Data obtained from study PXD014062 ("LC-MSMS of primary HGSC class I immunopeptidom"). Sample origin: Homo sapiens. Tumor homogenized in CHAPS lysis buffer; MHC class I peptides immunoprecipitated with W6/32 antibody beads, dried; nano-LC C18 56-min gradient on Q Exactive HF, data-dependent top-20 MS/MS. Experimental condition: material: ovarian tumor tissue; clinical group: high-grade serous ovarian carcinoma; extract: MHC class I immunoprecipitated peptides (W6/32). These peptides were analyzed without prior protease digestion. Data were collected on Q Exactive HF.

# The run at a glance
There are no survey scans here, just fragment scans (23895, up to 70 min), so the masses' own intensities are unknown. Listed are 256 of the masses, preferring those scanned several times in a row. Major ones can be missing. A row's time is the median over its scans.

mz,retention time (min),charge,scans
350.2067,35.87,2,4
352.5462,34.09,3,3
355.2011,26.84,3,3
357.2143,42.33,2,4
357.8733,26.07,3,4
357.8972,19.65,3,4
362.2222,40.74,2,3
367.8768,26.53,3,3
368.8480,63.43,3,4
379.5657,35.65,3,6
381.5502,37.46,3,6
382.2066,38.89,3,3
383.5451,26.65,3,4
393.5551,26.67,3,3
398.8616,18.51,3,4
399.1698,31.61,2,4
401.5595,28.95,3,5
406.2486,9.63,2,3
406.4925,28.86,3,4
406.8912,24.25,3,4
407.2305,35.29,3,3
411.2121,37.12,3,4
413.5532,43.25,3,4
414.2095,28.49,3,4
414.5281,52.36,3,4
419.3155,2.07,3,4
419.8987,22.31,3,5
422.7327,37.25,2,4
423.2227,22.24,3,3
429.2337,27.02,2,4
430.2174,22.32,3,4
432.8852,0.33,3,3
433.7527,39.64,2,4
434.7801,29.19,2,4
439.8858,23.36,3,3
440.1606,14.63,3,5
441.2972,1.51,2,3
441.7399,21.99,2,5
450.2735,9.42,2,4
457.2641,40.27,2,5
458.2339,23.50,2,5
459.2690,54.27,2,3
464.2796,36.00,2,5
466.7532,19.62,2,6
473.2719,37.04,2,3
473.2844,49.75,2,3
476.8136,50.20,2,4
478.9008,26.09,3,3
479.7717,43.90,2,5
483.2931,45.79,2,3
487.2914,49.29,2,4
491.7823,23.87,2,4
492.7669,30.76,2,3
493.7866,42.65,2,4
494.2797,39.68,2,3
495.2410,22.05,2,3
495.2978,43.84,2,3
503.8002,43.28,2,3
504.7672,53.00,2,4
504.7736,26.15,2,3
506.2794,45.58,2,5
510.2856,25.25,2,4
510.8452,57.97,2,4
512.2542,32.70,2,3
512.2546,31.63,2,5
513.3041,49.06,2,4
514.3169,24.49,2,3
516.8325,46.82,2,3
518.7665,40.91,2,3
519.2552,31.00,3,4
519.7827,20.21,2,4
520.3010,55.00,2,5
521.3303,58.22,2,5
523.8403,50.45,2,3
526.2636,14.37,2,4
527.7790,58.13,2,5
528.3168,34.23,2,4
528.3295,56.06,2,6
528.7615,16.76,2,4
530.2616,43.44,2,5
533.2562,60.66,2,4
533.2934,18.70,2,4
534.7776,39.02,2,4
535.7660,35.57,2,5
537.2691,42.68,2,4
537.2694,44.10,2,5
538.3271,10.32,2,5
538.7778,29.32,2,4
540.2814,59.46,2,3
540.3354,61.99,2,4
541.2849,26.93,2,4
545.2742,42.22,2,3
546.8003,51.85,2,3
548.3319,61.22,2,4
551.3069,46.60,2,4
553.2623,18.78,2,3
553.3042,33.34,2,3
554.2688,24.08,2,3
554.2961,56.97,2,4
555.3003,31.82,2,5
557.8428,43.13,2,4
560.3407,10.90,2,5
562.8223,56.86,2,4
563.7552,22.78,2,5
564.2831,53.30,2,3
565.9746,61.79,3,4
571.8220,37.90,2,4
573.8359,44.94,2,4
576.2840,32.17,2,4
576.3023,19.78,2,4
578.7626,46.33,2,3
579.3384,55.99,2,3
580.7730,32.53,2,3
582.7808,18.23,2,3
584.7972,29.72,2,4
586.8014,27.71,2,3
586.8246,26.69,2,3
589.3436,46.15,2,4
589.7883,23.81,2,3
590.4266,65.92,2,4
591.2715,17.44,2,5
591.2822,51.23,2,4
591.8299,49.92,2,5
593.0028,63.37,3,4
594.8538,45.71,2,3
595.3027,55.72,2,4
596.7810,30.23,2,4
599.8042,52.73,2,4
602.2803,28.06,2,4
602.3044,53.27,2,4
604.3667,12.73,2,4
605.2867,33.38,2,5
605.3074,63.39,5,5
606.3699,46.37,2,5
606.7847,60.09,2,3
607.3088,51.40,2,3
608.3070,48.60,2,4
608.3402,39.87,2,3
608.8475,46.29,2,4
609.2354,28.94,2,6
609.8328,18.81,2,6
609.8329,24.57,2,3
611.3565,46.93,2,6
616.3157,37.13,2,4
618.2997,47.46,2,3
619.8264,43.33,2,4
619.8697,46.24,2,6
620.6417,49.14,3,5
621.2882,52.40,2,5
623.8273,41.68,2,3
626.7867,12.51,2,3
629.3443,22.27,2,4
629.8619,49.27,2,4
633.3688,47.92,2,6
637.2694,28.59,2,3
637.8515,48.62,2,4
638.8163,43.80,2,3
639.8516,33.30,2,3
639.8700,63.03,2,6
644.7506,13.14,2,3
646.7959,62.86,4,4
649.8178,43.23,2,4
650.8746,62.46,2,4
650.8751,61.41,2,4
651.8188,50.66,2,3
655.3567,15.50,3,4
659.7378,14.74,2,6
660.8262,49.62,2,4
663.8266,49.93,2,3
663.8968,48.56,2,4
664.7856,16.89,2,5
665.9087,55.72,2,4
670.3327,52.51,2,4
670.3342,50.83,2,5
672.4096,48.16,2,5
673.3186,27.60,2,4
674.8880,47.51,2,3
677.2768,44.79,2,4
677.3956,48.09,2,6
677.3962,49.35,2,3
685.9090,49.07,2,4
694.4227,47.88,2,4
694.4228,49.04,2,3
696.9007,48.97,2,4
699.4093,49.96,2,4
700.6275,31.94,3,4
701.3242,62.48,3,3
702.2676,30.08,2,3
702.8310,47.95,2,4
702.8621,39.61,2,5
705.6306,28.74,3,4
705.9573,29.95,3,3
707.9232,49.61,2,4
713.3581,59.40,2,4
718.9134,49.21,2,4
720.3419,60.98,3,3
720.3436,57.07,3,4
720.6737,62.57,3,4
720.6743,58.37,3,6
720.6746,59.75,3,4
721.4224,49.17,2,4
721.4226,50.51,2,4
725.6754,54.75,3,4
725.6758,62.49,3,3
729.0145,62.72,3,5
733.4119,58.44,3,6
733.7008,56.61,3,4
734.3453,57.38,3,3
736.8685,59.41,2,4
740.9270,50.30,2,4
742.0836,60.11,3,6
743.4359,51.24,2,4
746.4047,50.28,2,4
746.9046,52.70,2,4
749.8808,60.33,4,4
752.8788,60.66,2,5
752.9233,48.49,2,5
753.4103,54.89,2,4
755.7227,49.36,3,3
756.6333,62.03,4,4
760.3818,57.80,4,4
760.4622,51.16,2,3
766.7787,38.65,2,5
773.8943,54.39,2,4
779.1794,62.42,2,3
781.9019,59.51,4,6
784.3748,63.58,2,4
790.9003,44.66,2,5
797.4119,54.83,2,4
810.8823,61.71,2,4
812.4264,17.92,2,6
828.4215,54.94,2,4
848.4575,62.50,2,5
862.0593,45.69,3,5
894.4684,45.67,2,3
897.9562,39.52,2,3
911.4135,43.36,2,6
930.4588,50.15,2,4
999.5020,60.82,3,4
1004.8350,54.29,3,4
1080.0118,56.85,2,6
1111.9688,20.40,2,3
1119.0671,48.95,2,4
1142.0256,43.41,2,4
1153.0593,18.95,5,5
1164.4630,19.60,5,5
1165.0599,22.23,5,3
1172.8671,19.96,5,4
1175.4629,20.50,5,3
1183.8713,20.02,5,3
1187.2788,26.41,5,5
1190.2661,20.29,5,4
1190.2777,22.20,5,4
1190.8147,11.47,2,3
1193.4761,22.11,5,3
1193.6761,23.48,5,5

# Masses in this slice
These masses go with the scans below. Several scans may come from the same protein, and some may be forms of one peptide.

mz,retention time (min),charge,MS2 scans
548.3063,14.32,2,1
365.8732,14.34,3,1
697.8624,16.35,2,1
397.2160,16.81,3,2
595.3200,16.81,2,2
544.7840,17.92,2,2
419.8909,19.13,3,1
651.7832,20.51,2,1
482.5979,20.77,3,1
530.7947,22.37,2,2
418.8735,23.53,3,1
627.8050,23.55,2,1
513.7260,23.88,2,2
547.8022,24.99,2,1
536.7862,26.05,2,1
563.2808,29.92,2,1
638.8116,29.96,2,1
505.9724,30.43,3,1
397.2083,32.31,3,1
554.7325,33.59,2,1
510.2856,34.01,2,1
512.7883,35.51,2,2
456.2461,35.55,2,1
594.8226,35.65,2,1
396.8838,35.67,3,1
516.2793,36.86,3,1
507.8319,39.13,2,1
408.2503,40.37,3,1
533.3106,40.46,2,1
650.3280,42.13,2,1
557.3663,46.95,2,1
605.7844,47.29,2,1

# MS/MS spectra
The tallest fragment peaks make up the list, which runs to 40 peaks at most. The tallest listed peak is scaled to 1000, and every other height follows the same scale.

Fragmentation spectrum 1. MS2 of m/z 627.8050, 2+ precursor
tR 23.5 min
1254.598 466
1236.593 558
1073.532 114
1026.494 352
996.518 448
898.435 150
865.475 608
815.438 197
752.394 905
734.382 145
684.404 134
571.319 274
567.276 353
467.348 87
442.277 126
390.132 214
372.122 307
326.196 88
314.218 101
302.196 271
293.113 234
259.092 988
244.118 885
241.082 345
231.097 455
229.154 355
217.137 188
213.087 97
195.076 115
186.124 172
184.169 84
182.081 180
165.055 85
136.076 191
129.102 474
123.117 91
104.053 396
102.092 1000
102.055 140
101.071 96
Annotated peaks: 101.071 [immonium Q]; 102.055 [a1]; 104.053 [immonium M]; 136.076 [immonium Y]; 182.081 [y1]; 186.124 [int GK]; 231.097 [a2]; 241.082 [b2-H2O]; 259.092 [b2]; 293.113 [y2-H2O]; 314.218 [int GKK]; 372.122 [b3-H2O]; 390.132 [b3]; 442.277 [int GKKQ]; 567.276 [y4]; 734.382 [y6-H2O]; 752.394 [y6]; 865.475 [y7]; 996.518 [y8]; 1073.532 [b9]; 1254.598 [p]
Suggested sequence: EEMLGKKQEY
Est. probability: 0.99
Protein: Charged multivesicular body protein 4c (CHMP4C, Q96CF2)

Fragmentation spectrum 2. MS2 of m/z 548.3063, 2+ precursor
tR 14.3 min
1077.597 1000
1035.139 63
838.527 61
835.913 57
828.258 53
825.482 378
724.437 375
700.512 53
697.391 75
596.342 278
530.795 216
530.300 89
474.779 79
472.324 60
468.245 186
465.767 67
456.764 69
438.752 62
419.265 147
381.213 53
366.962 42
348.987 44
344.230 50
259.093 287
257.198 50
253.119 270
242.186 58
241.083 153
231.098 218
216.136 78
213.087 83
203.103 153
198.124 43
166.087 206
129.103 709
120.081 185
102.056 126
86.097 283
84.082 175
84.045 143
Annotated peaks: 84.045 [immonium E-H2O]; 84.082 [immonium K-NH3]; 86.097 [immonium L/I]; 102.056 [a1]; 120.081 [immonium F]; 166.087 [y1]; 198.124 [int KS-H2O]; 216.136 [int KS]; 231.098 [a2]; 241.083 [b2-H2O]; 242.186 [int IK]; 253.119 [y2]; 257.198 [int KK]; 259.093 [b2]; 344.230 [int KKS]; 381.213 [y3]; 419.265 [y7²⁺]; 456.764 [b8-H2O²⁺]; 465.767 [b8²⁺]; 468.245 [y4]; 472.324 [int KKSK]; 474.779 [y8-H2O²⁺]; 596.342 [y5]; 697.391 [b6-H2O]; 724.437 [y6]; 825.482 [b7-H2O]
Suggested sequence: EEIKKSKSF
Est. probability: 0.99
Protein: Protein diaphanous homolog 3 (DIAPH3, Q9NSV4)

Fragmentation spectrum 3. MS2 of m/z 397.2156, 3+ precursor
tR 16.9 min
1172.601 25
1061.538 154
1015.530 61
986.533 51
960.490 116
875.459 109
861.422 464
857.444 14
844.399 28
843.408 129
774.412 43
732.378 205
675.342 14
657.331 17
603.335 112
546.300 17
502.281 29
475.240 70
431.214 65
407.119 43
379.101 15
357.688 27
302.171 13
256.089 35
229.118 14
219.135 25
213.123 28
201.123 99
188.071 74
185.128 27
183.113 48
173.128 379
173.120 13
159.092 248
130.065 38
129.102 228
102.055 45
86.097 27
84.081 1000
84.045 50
Annotated peaks: 84.045 [immonium E-H2O]; 84.081 [immonium K-NH3]; 102.055 [immonium E]; 159.092 [immonium W]; 213.123 [b2-NH3]; 302.171 [y4²⁺]; 357.688 [y5-H2O²⁺]; 431.214 [y6²⁺]; 475.240 [y3]; 603.335 [y4]; 732.378 [y5]; 843.408 [y6-H2O]; 844.399 [y6-NH3]; 861.422 [y6]; 960.490 [y7]; 1061.538 [y8]
Suggested sequence: KTVEEKRNW
Est. probability: 0.99
Protein: Pleckstrin homology domain-containing family G member 3 (PLEKHG3, A1L390)

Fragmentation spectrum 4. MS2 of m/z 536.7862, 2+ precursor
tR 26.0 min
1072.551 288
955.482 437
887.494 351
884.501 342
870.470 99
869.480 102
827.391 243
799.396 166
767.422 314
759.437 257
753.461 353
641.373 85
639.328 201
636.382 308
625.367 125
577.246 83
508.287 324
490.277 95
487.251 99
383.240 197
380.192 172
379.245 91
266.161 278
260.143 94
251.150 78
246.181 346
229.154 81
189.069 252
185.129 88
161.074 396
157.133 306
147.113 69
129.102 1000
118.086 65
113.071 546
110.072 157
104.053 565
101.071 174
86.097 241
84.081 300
Annotated peaks: 84.081 [immonium K-NH3]; 86.097 [immonium L/I]; 104.053 [immonium M]; 110.072 [immonium H]; 118.086 [y1]; 161.074 [a2]; 189.069 [b2]; 229.154 [y2-NH3]; 246.181 [y2]; 379.245 [int LHK]; 380.192 [int ELH]; 383.240 [y3]; 508.287 [int KELH]; 577.246 [b5]; 625.367 [y5]; 753.461 [y6]; 799.396 [a7]; 827.391 [b7]; 884.501 [y7]; 955.482 [b8]
Suggested sequence: GMMKELHKV
Est. probability: 0.99
Protein: Probable E3 ubiquitin-protein ligase HERC6 (HERC6, Q8IVU3)

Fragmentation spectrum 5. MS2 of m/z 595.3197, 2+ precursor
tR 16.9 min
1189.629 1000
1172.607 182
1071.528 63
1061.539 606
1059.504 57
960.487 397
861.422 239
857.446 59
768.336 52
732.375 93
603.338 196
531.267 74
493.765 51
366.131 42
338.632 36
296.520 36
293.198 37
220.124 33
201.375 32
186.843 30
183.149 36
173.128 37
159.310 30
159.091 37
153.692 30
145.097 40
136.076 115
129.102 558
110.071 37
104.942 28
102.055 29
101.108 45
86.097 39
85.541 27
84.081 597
The same neutral mass as scan 3, in a different charge state and at about the same time. Recurring here: scan 3's y4, y5, y6, y7 and y8.
Annotated peaks: 84.081 [immonium K-NH3]; 101.108 [a1]; 102.055 [immonium E]; 159.091 [immonium W]; 531.267 [y8²⁺]; 603.338 [y4]; 732.375 [y5]; 861.422 [y6]; 960.487 [y7]; 1061.539 [y8]; 1189.629 [p]
Suggested sequence: KTVEEKRNW
Est. probability: 0.99
Protein: Pleckstrin homology domain-containing family G member 3 (PLEKHG3, A1L390)

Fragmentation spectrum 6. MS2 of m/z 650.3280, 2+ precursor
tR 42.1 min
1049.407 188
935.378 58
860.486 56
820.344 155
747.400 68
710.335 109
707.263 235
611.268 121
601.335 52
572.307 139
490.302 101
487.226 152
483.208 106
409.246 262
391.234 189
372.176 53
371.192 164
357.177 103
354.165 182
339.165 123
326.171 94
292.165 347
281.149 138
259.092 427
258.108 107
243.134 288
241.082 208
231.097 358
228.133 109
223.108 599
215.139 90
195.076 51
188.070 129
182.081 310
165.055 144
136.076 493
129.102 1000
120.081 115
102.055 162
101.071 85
Annotated peaks: 101.071 [immonium Q]; 102.055 [a1]; 136.076 [immonium Y]; 182.081 [y1]; 231.097 [a2]; 241.082 [b2-H2O]; 259.092 [b2]; 281.149 [y2]; 339.165 [int EQV-H2O]; 354.165 [b3-H2O]; 357.177 [int EQV]; 371.192 [int LEQ]; 372.176 [b3]; 391.234 [y3-H2O]; 409.246 [y3]; 483.208 [b4-H2O]; 490.302 [int VYKV]; 572.307 [y4]; 611.268 [b5-H2O]; 710.335 [b6-H2O]
Suggested sequence: EELEQVYKVY
Est. probability: 0.99
Protein: Rho guanine nucleotide exchange factor 37 (ARHGEF37, A1IGU5)

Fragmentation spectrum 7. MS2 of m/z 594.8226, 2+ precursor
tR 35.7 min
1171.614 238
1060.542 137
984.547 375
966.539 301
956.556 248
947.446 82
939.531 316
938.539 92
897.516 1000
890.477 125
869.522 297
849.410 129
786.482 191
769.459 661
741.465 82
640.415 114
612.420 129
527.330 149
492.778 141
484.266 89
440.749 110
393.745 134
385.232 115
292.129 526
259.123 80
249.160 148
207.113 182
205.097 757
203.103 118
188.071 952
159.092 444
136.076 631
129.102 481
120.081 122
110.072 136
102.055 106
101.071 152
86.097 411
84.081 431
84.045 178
Annotated peaks: 84.045 [immonium E-H2O]; 84.081 [immonium K-NH3]; 86.097 [immonium L/I]; 101.071 [immonium Q]; 102.055 [immonium E]; 159.092 [immonium W]; 205.097 [y1]; 292.129 [y2]; 385.232 [b6²⁺]; 440.749 [b7-NH3²⁺]; 484.266 [b8-NH3²⁺]; 492.778 [b8²⁺]; 527.330 [b4]; 612.420 [a5]; 640.415 [b5]; 741.465 [a6]; 769.459 [b6]; 869.522 [a7]; 897.516 [b7]; 956.556 [a8]; 966.539 [b8-H2O]; 984.547 [b8]; 1060.542 [y8]
Suggested sequence: KLREIEQSW
Est. probability: 0.99
Protein: Alpha-protein kinase 3 (ALPK3, Q96L96)

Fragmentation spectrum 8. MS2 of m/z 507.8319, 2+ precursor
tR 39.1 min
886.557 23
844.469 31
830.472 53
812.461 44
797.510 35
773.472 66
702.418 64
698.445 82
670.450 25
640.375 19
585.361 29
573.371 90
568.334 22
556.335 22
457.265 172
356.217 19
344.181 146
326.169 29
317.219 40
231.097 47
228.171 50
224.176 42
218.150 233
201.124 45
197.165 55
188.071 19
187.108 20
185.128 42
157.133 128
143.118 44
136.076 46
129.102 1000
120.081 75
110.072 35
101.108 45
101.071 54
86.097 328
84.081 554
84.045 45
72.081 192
Annotated peaks: 72.081 [immonium V]; 84.045 [immonium E-H2O]; 84.081 [immonium K-NH3]; 86.097 [immonium L/I]; 101.108 [a1]; 201.124 [y2-NH3]; 218.150 [y2]; 224.176 [b2-H2O]; 317.219 [y3]; 326.169 [int LTE-H2O]; 344.181 [int LTE]; 356.217 [int ELL]; 457.265 [int LTEL]; 568.334 [b5-NH3]; 585.361 [b5]; 670.450 [a6]; 698.445 [b6]; 773.472 [y7]; 797.510 [b7]; 886.557 [y8]
Suggested sequence: KLTELLVKA
Est. probability: 0.99
Protein: Sphingosine-1-phosphate lyase 1 (SGPL1, O95470)

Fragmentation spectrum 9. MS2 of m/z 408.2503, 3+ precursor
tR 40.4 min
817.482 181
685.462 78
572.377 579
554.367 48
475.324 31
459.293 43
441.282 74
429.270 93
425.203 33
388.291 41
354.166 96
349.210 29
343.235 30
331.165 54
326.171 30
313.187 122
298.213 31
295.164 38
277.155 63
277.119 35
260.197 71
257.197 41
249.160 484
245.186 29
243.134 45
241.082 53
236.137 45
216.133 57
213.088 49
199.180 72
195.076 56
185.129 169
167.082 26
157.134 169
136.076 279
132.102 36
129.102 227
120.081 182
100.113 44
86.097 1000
Annotated peaks: -
Suggested sequence: no reliable match

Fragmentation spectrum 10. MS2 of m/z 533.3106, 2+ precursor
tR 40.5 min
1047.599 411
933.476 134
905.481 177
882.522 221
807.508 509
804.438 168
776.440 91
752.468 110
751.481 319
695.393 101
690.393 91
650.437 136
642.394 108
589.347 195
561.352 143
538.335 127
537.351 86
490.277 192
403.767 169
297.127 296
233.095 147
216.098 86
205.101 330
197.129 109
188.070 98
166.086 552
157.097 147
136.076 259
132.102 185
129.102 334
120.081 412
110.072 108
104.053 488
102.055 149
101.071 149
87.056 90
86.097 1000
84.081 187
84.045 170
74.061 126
Annotated peaks: 74.061 [immonium T]; 84.045 [immonium Q-NH3]; 84.081 [immonium K-NH3]; 86.097 [immonium L/I]; 101.071 [a1]; 104.053 [immonium M]; 120.081 [immonium F]; 166.086 [y1]; 205.101 [int TM-CO]; 233.095 [int TM]; 297.127 [y2]; 537.351 [b5-H2O]; 538.335 [b5-NH3]; 650.437 [b6-H2O]; 751.481 [b7-H2O]; 752.468 [b7-NH3]; 882.522 [b8-H2O]
Suggested sequence: QAKKVITMF
Est. probability: 0.90
Protein: X-ray repair cross-complementing protein 5 (XRCC5, P13010)
Probably co-isolated: RYGLVTNEI, charge 2, m/z 532.79; its peaks: 132.102 [y1]; 490.277 [b4]; 589.347 [b5]; 690.393 [b6]; 804.438 [b7]; 933.476 [b8]

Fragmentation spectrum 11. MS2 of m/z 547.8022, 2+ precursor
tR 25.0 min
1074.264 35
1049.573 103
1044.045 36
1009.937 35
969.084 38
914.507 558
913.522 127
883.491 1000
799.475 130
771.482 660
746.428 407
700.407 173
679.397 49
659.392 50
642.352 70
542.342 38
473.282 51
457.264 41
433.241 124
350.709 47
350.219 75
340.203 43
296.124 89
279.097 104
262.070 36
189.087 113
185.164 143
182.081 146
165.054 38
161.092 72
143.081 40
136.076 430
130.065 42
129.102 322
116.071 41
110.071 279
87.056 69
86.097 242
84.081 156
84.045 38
Annotated peaks: 84.081 [immonium K-NH3]; 86.097 [immonium L/I]; 87.056 [immonium N]; 136.076 [immonium Y]; 161.092 [a2]; 182.081 [y1]; 189.087 [b2]; 279.097 [y2-NH3]; 296.124 [y2]; 350.709 [b6²⁺]; 457.264 [b8²⁺]; 473.282 [b4]; 700.407 [b6]; 771.482 [a7]; 799.475 [b7]; 913.522 [b8]
Suggested sequence: STKRLNVNY
Est. probability: 0.99
Protein: Caskin-2 (CASKIN2, Q8WXE0)

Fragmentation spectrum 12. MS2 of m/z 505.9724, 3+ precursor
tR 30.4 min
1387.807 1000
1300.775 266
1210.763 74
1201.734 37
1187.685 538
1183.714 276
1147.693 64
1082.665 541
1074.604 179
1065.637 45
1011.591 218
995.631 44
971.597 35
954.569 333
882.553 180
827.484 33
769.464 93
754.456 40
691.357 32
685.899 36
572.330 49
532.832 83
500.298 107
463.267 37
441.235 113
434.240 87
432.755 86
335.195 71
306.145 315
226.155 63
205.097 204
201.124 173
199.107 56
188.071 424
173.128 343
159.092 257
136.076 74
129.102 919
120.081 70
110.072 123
Annotated peaks: 159.092 [immonium W]; 173.128 [int SI-CO]; 199.107 [b2-NH3]; 201.124 [int SI]; 205.097 [y1]; 306.145 [y2]; 434.240 [y3]; 500.298 [p-NH3³⁺]; 532.832 [b9-H2O²⁺]; 685.899 [y11-NH3²⁺]; 954.569 [b8]; 1065.637 [b9-NH3]; 1074.604 [y8]; 1082.665 [b9]; 1187.685 [y9]; 1210.763 [b10]; 1300.775 [y10]; 1387.807 [y11]
Suggested sequence: KSILQERVKKTW
Est. probability: 0.99
Protein: X-ray repair cross-complementing protein 5 (XRCC5, P13010)

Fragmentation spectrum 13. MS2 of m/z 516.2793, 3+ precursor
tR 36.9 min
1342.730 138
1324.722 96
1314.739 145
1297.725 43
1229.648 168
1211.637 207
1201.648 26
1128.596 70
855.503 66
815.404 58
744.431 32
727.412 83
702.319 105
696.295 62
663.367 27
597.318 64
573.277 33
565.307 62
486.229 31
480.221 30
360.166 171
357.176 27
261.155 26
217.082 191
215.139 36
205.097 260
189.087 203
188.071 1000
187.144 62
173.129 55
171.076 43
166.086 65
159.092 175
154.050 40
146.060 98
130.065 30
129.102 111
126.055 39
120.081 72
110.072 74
Annotated peaks: 159.092 [immonium W]; 205.097 [y1]; 486.229 [b4]; 727.412 [b6]; 855.503 [b7]; 1128.596 [b10]; 1201.648 [a11]; 1211.637 [b11-H2O]; 1229.648 [b11]; 1314.739 [a12]; 1324.722 [b12-H2O]; 1342.730 [b12]
Suggested sequence: EEARLKKSADTLW
Est. probability: 0.99
Protein: L-lactate dehydrogenase A chain (LDHA, P00338)
Probably co-isolated: SEIENVHGF, charge 2, m/z 516.24; its peaks: 166.086 [y1]; 217.082 [b2]; 360.166 [y3]; 573.277 [y5]; 702.319 [y6]; 815.404 [y7]

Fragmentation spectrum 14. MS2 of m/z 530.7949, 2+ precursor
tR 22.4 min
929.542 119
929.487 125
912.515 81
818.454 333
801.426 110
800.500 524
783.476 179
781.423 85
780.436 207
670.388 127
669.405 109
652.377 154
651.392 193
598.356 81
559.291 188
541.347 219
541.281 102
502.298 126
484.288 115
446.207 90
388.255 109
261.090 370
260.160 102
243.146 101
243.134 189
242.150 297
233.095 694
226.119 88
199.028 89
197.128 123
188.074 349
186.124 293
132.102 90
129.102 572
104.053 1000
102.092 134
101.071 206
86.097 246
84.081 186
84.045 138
Annotated peaks: 84.045 [immonium E-H2O]; 84.081 [immonium K-NH3]; 86.097 [immonium L/I]; 101.071 [immonium Q]; 104.053 [immonium M]; 132.102 [y1]; 186.124 [int GK]; 233.095 [a2]; 242.150 [y2-H2O]; 243.134 [y2-NH3]; 243.146 [int NK]; 260.160 [y2]; 261.090 [b2]; 388.255 [y3]; 446.207 [b4]; 484.288 [y4-H2O]; 502.298 [y4]; 541.281 [b5-H2O]; 559.291 [b5]; 598.356 [y5-NH3]; 783.476 [y7-NH3]; 800.500 [y7]; 801.426 [b7]; 912.515 [y8-NH3]; 929.487 [b8]; 929.542 [y8]
Suggested sequence: MEGKINKQL
Est. probability: 0.99
Protein: Nucleolar protein 58 (NOP58, Q9Y2X3)

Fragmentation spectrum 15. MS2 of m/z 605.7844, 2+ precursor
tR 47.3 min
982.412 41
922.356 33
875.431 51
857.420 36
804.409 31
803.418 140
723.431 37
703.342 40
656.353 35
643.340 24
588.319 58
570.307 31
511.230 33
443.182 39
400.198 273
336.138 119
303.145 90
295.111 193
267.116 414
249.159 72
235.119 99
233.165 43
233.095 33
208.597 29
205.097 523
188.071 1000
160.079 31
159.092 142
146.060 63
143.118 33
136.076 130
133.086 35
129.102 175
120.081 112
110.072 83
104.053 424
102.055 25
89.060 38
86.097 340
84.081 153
Annotated peaks: 84.081 [immonium K-NH3]; 86.097 [immonium L/I]; 104.053 [immonium M]; 159.092 [immonium W]; 205.097 [y1]; 233.095 [b2]; 336.138 [y2]; 570.307 [b5-H2O]; 588.319 [b5]; 703.342 [b6]; 857.420 [b8-H2O]; 875.431 [b8]
Suggested sequence: MTNKLDTAMW
Est. probability: 0.95
Protein: Transmembrane protein 33 (TMEM33, P57088)

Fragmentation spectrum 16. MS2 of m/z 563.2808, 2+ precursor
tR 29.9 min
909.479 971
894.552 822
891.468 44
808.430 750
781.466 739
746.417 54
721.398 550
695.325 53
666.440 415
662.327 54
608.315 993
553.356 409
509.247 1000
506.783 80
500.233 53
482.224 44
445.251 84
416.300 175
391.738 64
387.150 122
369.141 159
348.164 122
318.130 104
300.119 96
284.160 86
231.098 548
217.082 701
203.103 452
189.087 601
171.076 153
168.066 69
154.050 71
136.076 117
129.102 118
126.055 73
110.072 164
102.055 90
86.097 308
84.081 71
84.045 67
Annotated peaks: 84.045 [immonium E-H2O]; 86.097 [immonium L/I]; 102.055 [immonium E]; 136.076 [immonium Y]; 189.087 [a2]; 217.082 [b2]; 300.119 [b3-H2O]; 318.130 [b3]; 387.150 [b4-H2O]; 500.233 [b5-H2O]; 509.247 [y4]; 608.315 [y5]; 721.398 [y6]; 808.430 [y7]; 891.468 [y8-H2O]; 909.479 [y8]
Suggested sequence: SETSLVGRNY
Est. probability: 0.99
Protein: Alpha-protein kinase 3 (ALPK3, Q96L96)
Probably co-isolated: TELDLHKRL, charge 2, m/z 562.83; its peaks: 231.098 [b2]; 416.300 [y3]; 553.356 [y4]; 666.440 [y5]; 781.466 [y6]; 894.552 [y7]

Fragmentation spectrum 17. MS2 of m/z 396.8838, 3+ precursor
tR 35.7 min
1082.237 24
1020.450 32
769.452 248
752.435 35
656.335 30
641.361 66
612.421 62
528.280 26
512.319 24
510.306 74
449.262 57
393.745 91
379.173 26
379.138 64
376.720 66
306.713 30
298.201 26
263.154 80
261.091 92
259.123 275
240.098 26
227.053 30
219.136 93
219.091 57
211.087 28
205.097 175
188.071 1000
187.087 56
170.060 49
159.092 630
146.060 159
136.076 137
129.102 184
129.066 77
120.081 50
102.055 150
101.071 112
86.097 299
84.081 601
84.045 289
Annotated peaks: 84.045 [immonium E-H2O]; 84.081 [immonium K-NH3]; 86.097 [immonium L/I]; 101.071 [immonium Q]; 102.055 [immonium E]; 159.092 [immonium W]; 187.087 [y1-H2O]; 205.097 [y1]; 376.720 [b6-NH3²⁺]; 449.262 [b7²⁺]; 510.306 [b4-NH3]; 512.319 [int LREI]; 528.280 [int REIE]; 752.435 [b6-NH3]; 769.452 [b6]
Suggested sequence: KLREIEQSW
Est. probability: 0.90
Protein: Alpha-protein kinase 3 (ALPK3, Q96L96)

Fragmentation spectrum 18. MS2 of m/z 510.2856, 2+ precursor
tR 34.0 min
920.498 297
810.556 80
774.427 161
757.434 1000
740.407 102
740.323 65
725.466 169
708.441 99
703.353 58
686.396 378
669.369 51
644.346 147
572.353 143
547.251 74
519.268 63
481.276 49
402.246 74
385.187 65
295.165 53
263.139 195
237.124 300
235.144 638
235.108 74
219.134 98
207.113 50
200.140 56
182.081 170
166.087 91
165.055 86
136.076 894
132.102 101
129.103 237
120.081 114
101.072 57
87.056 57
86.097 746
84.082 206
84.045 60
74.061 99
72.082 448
Annotated peaks: 72.082 [immonium V]; 86.097 [immonium L/I]; 87.056 [immonium N]; 132.102 [y1]; 136.076 [immonium Y]; 207.113 [int YA-CO]; 235.108 [int YA]; 235.144 [a2]; 263.139 [b2]; 402.246 [y3]; 572.353 [y5]; 669.369 [y6-NH3]; 686.396 [y6]; 740.407 [y7-NH3]; 757.434 [y7]; 774.427 [b7]; 920.498 [y8]
Suggested sequence: VYANGIRNI
Est. probability: 0.99
Protein: E3 ubiquitin-protein ligase MARCHF6 (MARCHF6, O60337)

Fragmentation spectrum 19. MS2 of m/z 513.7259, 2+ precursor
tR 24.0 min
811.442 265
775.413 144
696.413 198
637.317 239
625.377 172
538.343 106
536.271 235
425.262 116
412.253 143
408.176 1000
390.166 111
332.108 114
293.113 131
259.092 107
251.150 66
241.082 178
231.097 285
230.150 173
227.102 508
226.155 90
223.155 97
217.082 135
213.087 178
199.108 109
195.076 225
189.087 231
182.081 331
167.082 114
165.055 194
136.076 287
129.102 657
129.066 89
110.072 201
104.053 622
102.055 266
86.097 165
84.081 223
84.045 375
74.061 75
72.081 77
Annotated peaks: 74.061 [immonium T]; 84.045 [immonium E-H2O]; 84.081 [immonium K-NH3]; 102.055 [a1]; 104.053 [immonium M]; 136.076 [immonium Y]; 182.081 [y1]; 199.108 [int PE-CO]; 226.155 [int KP]; 227.102 [int PE]; 230.150 [int TK]; 231.097 [a2]; 241.082 [b2-H2O]; 259.092 [b2]; 293.113 [y2-H2O]; 390.166 [y3-H2O]; 408.176 [y3]; 536.271 [y4]; 637.317 [y5]
Suggested sequence: EEMTKPEY
Est. probability: 0.99
Protein: Probable E3 ubiquitin-protein ligase HERC6 (HERC6, Q8IVU3)
Probably co-isolated: SEDASIHRL, charge 2, m/z 514.26; its peaks: 217.082 [b2]; 332.108 [b3]; 425.262 [y3]; 538.343 [y4]; 625.377 [y5]; 696.413 [y6]; 811.442 [y7]

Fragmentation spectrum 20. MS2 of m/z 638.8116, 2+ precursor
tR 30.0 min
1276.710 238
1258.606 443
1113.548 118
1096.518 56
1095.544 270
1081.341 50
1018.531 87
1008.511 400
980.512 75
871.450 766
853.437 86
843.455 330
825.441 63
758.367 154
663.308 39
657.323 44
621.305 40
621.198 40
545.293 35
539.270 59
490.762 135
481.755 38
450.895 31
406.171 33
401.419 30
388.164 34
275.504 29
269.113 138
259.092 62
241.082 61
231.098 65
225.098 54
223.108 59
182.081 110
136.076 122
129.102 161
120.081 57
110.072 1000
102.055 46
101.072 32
Annotated peaks: 102.055 [a1]; 110.072 [immonium H]; 136.076 [immonium Y]; 182.081 [y1]; 225.098 [int HS]; 231.098 [a2]; 241.082 [b2-H2O]; 259.092 [b2]; 269.113 [y2]; 388.164 [y3-H2O]; 406.171 [y3]; 539.270 [b9-H2O²⁺]; 657.323 [b5]; 758.367 [b6]; 843.455 [a7]; 853.437 [b7-H2O]; 871.450 [b7]; 980.512 [a8]; 1008.511 [b8]; 1018.531 [y8]; 1095.544 [b9]
Suggested sequence: EELERTIHSY
Est. probability: 0.99
Protein: Melanoma inhibitory activity protein 2 (MIA2, Q96PC5)

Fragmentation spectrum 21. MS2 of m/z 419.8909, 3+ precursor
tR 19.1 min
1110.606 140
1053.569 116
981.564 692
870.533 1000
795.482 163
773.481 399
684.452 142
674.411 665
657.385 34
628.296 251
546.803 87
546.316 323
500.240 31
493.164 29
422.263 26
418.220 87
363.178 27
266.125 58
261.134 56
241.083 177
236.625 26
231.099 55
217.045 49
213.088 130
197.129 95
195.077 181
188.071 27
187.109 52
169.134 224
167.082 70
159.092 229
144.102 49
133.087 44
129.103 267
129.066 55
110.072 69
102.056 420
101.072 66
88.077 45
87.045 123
Annotated peaks: 102.056 [a1]; 159.092 [immonium W]; 169.134 [int PV-CO]; 197.129 [int PV]; 231.099 [a2]; 241.083 [b2-H2O]; 418.220 [y3]; 546.316 [y4]; 657.385 [y5-NH3]; 674.411 [y5]; 773.481 [y6]; 870.533 [y7]; 981.564 [y8-H2O]; 1053.569 [b9]; 1110.606 [y9-H2O]
Suggested sequence: EEEPVKKRGW
Est. probability: 0.99
Protein: SWI/SNF-related matrix-associated actin-dependent regulator of chromatin subfamily E member 1-related (HMG20B, Q9P0W2)

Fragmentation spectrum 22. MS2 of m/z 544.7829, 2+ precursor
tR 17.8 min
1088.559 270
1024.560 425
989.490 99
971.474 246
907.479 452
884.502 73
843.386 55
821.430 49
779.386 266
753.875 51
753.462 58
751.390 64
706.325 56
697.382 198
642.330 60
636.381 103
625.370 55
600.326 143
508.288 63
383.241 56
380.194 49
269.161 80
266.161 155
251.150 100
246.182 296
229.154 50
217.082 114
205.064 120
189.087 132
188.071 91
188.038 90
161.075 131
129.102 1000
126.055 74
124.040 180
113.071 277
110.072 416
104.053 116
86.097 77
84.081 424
Compared with scan 4, this peptide measures about 15.99 Da heavier. Recurring here: scan 4's y2, y3, y5, y6 and y7. Shifted by that mass: scan 4's b2 to 205.064, b7 to 843.386, b8 to 971.474.
Annotated peaks: 84.081 [immonium K-NH3]; 86.097 [immonium L/I]; 104.053 [immonium M]; 110.072 [immonium H]; 205.064 [b2]; 229.154 [y2-NH3]; 246.182 [y2]; 380.194 [int ELH]; 383.241 [y3]; 508.288 [int KELH]; 625.370 [y5]; 642.330 [b6-CH4SO]; 706.325 [b6]; 753.462 [y6]; 779.386 [b7-CH4SO]; 843.386 [b7]; 884.502 [y7]; 907.479 [b8-CH4SO]; 971.474 [b8]; 1088.559 [p]
Suggested sequence: GM[Oxidation]MKELHKV
Est. probability: 0.99
Protein: Probable E3 ubiquitin-protein ligase HERC6 (HERC6, Q8IVU3)

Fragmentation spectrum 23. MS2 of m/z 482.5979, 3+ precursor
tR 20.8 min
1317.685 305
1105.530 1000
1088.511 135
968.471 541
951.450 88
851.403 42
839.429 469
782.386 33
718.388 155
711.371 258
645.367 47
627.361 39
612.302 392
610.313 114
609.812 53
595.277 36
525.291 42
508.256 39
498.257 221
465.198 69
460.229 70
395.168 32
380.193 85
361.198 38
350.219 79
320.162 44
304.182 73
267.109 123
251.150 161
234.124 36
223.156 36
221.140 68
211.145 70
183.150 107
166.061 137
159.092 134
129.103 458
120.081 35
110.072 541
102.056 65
Annotated peaks: 102.056 [immonium E]; 110.072 [immonium H]; 159.092 [immonium W]; 211.145 [b2-NH3]; 223.156 [int IH-CO]; 251.150 [int IH]; 267.109 [int HE]; 304.182 [b5²⁺]; 350.219 [int VIH]; 361.198 [y2]; 380.193 [int IHE]; 395.168 [int HEQ]; 498.257 [y3]; 508.256 [int IHEQ]; 595.277 [y4-NH3]; 609.812 [y9²⁺]; 612.302 [y4]; 711.371 [y5]; 718.388 [b6-NH3]; 839.429 [y6]; 951.450 [y7-NH3]; 968.471 [y7]; 1088.511 [y8-NH3]; 1105.530 [y8]; 1317.685 [y10]
Suggested sequence: KVIHEQVNHRW
Est. probability: 0.99
Protein: DNA topoisomerase 2-alpha (TOP2A, P11388)

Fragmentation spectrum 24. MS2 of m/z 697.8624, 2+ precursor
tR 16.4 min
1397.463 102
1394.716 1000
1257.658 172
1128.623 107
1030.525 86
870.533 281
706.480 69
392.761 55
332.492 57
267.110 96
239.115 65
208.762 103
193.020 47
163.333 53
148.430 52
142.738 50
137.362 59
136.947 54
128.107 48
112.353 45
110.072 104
Annotated peaks: 110.072 [immonium H]; 239.115 [a2]; 267.110 [b2]; 870.533 [y7]; 1128.623 [y9]; 1257.658 [y10]; 1394.716 [p]
Suggested sequence: HEEEPVKKRGW
Est. probability: 0.90
Protein: SWI/SNF-related matrix-associated actin-dependent regulator of chromatin subfamily E member 1-related (HMG20B, Q9P0W2)

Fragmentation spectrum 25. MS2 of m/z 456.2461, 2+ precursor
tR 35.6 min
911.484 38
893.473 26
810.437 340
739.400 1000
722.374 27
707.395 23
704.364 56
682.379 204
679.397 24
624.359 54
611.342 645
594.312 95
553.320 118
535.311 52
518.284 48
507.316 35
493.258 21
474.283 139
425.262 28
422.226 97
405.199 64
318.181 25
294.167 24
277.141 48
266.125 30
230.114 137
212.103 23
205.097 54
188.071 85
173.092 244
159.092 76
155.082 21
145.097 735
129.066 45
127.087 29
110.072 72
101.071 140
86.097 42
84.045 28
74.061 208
Annotated peaks: 74.061 [a1]; 86.097 [immonium L/I]; 101.071 [int AG-CO]; 110.072 [immonium H]; 129.066 [int AG]; 145.097 [a2]; 155.082 [b2-H2O]; 159.092 [immonium W]; 173.092 [b2]; 205.097 [y1]; 212.103 [b3-H2O]; 230.114 [b3]; 266.125 [int GAH]; 294.167 [int HR]; 318.181 [y2]; 422.226 [int GAHR]; 474.283 [y3]; 594.312 [b6]; 611.342 [y4]; 679.397 [a7]; 682.379 [y5]; 707.395 [b7]; 722.374 [y6-NH3]; 739.400 [y6]; 810.437 [y7]; 911.484 [p]
Suggested sequence: TAGAHRLW
Est. probability: 0.99
Protein: Stearoyl-CoA desaturase (SCD, O00767) (or a close relative)

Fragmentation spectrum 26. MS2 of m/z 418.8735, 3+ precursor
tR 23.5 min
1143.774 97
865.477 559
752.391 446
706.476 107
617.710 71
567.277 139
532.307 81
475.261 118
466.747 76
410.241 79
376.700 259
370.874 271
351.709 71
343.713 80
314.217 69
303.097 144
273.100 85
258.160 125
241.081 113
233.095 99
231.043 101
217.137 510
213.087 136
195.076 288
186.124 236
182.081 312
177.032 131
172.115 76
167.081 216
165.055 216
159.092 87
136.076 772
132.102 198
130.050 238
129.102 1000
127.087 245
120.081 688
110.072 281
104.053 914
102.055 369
The same neutral mass as scan 1, in a different charge state and at about the same time. Shared peaks include that scan's y1, y4, y6 and y7.
Annotated peaks: 102.055 [a1]; 104.053 [immonium M]; 136.076 [immonium Y]; 182.081 [y1]; 241.081 [b2-H2O]; 314.217 [int GKK]; 376.700 [y6²⁺]; 567.277 [y4]; 752.391 [y6]; 865.477 [y7]
Suggested sequence: EEMLGKKQEY
Est. probability: 0.90
Protein: Charged multivesicular body protein 4c (CHMP4C, Q96CF2)

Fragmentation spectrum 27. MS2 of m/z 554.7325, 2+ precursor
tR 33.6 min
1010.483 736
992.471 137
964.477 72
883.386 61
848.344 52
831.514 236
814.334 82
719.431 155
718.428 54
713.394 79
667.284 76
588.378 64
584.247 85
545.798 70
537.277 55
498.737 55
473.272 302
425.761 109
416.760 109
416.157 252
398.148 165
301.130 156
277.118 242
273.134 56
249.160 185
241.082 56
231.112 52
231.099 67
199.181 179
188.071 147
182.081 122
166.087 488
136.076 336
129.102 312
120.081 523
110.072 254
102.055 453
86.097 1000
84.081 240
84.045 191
Annotated peaks: 84.045 [immonium E-H2O]; 102.055 [immonium E]; 110.072 [immonium H]; 120.081 [immonium F]; 136.076 [immonium Y]; 166.087 [y1]; 273.134 [a2]; 277.118 [y2-H2O]; 301.130 [b2]; 398.148 [b3-H2O]; 416.157 [b3]; 584.247 [b5]; 667.284 [b6-H2O]; 814.334 [b7]
Suggested sequence: HYDPATEEF
Est. probability: 0.99
Protein: Peroxisomal acyl-coenzyme A oxidase 3 (ACOX3, O15254)

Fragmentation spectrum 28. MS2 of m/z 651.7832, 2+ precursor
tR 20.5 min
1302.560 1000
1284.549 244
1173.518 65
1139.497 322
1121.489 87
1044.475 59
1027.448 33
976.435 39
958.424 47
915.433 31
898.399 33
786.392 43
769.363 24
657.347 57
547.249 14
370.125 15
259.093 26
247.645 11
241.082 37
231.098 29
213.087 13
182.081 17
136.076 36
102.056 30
Annotated peaks: 102.056 [a1]; 136.076 [immonium Y]; 182.081 [y1]; 231.098 [a2]; 241.082 [b2-H2O]; 259.093 [b2]; 370.125 [b3-H2O]; 657.347 [y4]; 769.363 [y5-NH3]; 786.392 [y5]; 898.399 [y6-NH3]; 915.433 [y6]; 958.424 [b7]; 1027.448 [y7-NH3]; 1044.475 [y7]; 1121.489 [b8]; 1173.518 [y8]; 1302.560 [p]
Suggested sequence: EEEEERRYY
Est. probability: 0.99
Protein: Protein unc-93 homolog B1 (UNC93B1, Q9H1C4)

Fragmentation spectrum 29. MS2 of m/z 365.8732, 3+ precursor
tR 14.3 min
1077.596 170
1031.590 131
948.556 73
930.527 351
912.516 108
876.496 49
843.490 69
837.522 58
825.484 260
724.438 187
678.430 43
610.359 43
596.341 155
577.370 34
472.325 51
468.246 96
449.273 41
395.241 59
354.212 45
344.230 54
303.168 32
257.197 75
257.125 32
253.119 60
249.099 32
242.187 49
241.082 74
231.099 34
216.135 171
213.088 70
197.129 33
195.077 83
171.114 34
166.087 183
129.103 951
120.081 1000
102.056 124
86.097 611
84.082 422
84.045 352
Same neutral mass as scan 2, in a different charge state and at about the same time. The peaks in common include that scan's y1, y2, y4, y5 and y6.
Annotated peaks: 84.045 [immonium E-H2O]; 84.082 [immonium K-NH3]; 86.097 [immonium L/I]; 102.056 [a1]; 120.081 [immonium F]; 166.087 [y1]; 216.135 [int KS]; 231.099 [a2]; 241.082 [b2-H2O]; 242.187 [int IK]; 253.119 [y2]; 257.197 [int KK]; 303.168 [int SKS]; 344.230 [int KKS]; 354.212 [y6-NH3²⁺]; 468.246 [y4]; 472.325 [int KKSK]; 596.341 [y5]; 610.359 [b5-H2O]; 724.438 [y6]; 825.484 [b7-H2O]; 837.522 [y7]; 843.490 [b7]; 912.516 [b8-H2O]; 930.527 [b8]; 948.556 [y8-H2O]
Suggested sequence: EEIKKSKSF
Est. probability: 0.99
Protein: Protein diaphanous homolog 3 (DIAPH3, Q9NSV4)

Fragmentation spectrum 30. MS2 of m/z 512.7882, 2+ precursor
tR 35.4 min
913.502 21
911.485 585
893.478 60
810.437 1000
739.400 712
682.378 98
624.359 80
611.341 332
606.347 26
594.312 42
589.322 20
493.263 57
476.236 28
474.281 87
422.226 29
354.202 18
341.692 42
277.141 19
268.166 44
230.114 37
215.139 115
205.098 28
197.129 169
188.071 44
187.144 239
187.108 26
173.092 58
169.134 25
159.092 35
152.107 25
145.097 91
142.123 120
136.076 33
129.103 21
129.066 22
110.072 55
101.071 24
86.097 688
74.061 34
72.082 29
Compared with scan 25, the neutral mass is about 113.08 Da heavier. Shared peaks include that scan's y1, y3, y4, y5, y6 and y7.
Annotated peaks: 74.061 [immonium T]; 86.097 [immonium L/I]; 101.071 [int AG-CO]; 110.072 [immonium H]; 129.066 [int AG]; 145.097 [int TA-CO]; 159.092 [immonium W]; 173.092 [int TA]; 187.144 [a2]; 197.129 [b2-H2O]; 205.098 [y1]; 215.139 [b2]; 230.114 [int TAG]; 268.166 [b3-H2O]; 341.692 [y5²⁺]; 354.202 [b7²⁺]; 422.226 [int GAHR]; 474.281 [y3]; 594.312 [y4-NH3]; 611.341 [y4]; 682.378 [y5]; 739.400 [y6]; 810.437 [y7]; 893.478 [y8-H2O]; 911.485 [y8]
Suggested sequence: ITAGAHRLW
Est. probability: 0.99
Protein: Stearoyl-CoA desaturase (SCD, O00767)

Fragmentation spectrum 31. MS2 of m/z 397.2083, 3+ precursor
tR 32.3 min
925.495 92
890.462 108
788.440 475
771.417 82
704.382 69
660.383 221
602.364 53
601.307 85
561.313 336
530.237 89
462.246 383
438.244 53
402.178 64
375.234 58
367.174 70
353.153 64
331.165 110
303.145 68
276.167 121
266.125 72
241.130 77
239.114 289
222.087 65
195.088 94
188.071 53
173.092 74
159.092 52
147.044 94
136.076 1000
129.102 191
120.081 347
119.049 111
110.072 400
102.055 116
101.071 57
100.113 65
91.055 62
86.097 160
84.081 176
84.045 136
Annotated peaks: 84.045 [immonium Q-NH3]; 101.071 [immonium Q]; 110.072 [immonium H]; 136.076 [immonium Y]; 159.092 [immonium W]; 239.114 [int TH]; 266.125 [int HQ]; 367.174 [int THQ]; 402.178 [b3]; 462.246 [y3]; 530.237 [b4]; 561.313 [y4]; 660.383 [y5]; 771.417 [y6-NH3]; 788.440 [y6]; 925.495 [y7]
Suggested sequence: YTHQVVTRW
Est. probability: 0.99
Protein: Cyclin-dependent kinase 7 (CDK7, P50613)

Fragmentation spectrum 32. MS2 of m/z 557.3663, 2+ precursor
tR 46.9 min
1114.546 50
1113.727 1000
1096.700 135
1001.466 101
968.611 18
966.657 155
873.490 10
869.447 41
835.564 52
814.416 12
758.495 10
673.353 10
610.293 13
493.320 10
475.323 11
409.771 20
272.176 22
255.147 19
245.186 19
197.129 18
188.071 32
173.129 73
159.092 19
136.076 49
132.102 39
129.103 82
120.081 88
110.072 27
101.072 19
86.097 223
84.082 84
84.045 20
Annotated peaks: 84.082 [immonium K-NH3]; 86.097 [immonium L/I]; 120.081 [immonium F]; 409.771 [b7-NH3²⁺]; 493.320 [y8²⁺]; 758.495 [y6]; 835.564 [b7]; 968.611 [y8-NH3]; 1113.727 [p]
Suggested sequence: KARLPLRLF
Est. probability: 0.90
Protein: Stearoyl-CoA desaturase (SCD, O00767)

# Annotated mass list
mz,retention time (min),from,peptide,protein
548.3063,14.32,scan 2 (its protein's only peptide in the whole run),EEIKKSKSF,DIAPH3 (rests on one peptide)
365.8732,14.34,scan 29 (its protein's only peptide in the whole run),EEIKKSKSF,DIAPH3 (rests on one peptide)
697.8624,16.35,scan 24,HEEEPVKKRGW,HMG20B
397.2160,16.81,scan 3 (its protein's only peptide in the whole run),KTVEEKRNW,PLEKHG3 (rests on one peptide)
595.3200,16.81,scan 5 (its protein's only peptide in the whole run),KTVEEKRNW,PLEKHG3 (rests on one peptide)
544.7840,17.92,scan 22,GM[Oxidation]MKELHKV,HERC6
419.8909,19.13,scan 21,EEEPVKKRGW,HMG20B
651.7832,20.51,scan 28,EEEEERRYY,UNC93B1
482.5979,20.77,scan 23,KVIHEQVNHRW,TOP2A
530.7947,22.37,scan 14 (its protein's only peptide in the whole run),MEGKINKQL,NOP58 (rests on one peptide)
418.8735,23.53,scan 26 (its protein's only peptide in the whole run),EEMLGKKQEY,CHMP4C (rests on one peptide)
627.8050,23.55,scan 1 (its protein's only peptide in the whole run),EEMLGKKQEY,CHMP4C (rests on one peptide)
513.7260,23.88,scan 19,EEMTKPEY,HERC6
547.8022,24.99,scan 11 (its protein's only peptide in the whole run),STKRLNVNY,CASKIN2 (rests on one peptide)
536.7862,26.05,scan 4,GMMKELHKV,HERC6
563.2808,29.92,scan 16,SETSLVGRNY,ALPK3
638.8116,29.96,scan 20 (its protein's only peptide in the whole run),EELERTIHSY,MIA2 (rests on one peptide)
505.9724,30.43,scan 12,KSILQERVKKTW,XRCC5
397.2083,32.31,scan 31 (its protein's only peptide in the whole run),YTHQVVTRW,CDK7 (rests on one peptide)
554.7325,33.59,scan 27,HYDPATEEF,ACOX3
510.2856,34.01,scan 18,VYANGIRNI,MARCHF6
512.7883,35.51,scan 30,ITAGAHRLW,SCD
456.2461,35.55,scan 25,TAGAHRLW,SCD (or a close relative)
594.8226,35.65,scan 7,KLREIEQSW,ALPK3
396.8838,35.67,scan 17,KLREIEQSW,ALPK3
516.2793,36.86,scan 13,EEARLKKSADTLW,LDHA
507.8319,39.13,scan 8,KLTELLVKA,SGPL1
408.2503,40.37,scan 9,unassigned,-
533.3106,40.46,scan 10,QAKKVITMF,XRCC5
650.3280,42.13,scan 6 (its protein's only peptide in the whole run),EELEQVYKVY,ARHGEF37 (rests on one peptide)
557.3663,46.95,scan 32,KARLPLRLF,SCD
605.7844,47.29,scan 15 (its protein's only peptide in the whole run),MTNKLDTAMW,TMEM33 (rests on one peptide)

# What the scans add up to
- Scans 4, 19 and 22: 2 peptides of Probable E3 ubiquitin-protein ligase HERC6 (HERC6, Q8IVU3). These scans cover residues 564-572 and 726-733 of its 1022 residues.
- Scans 7, 16 and 17: 2 peptides of Alpha-protein kinase 3 (ALPK3, Q96L96). These scans cover residues 192-200 and 1456-1465 of its 1705 residues.
- Scans 10 and 12: 2 peptides of X-ray repair cross-complementing protein 5 (XRCC5, P13010). These scans cover residues 33-41 and 265-276 of its 732 residues.
- Scans 21 and 24: 2 peptides of SWI/SNF-related matrix-associated actin-dependent regulator of chromatin subfamily E member 1-related (HMG20B, Q9P0W2). These scans cover residues 46-56 of its 317 residues.
- Scans 25, 30 and 32: 3 peptides of Stearoyl-CoA desaturase (SCD, O00767). These scans cover residues 115-123 and 129-137 of its 359 residues. 1 of the peptides could also come from a close relative.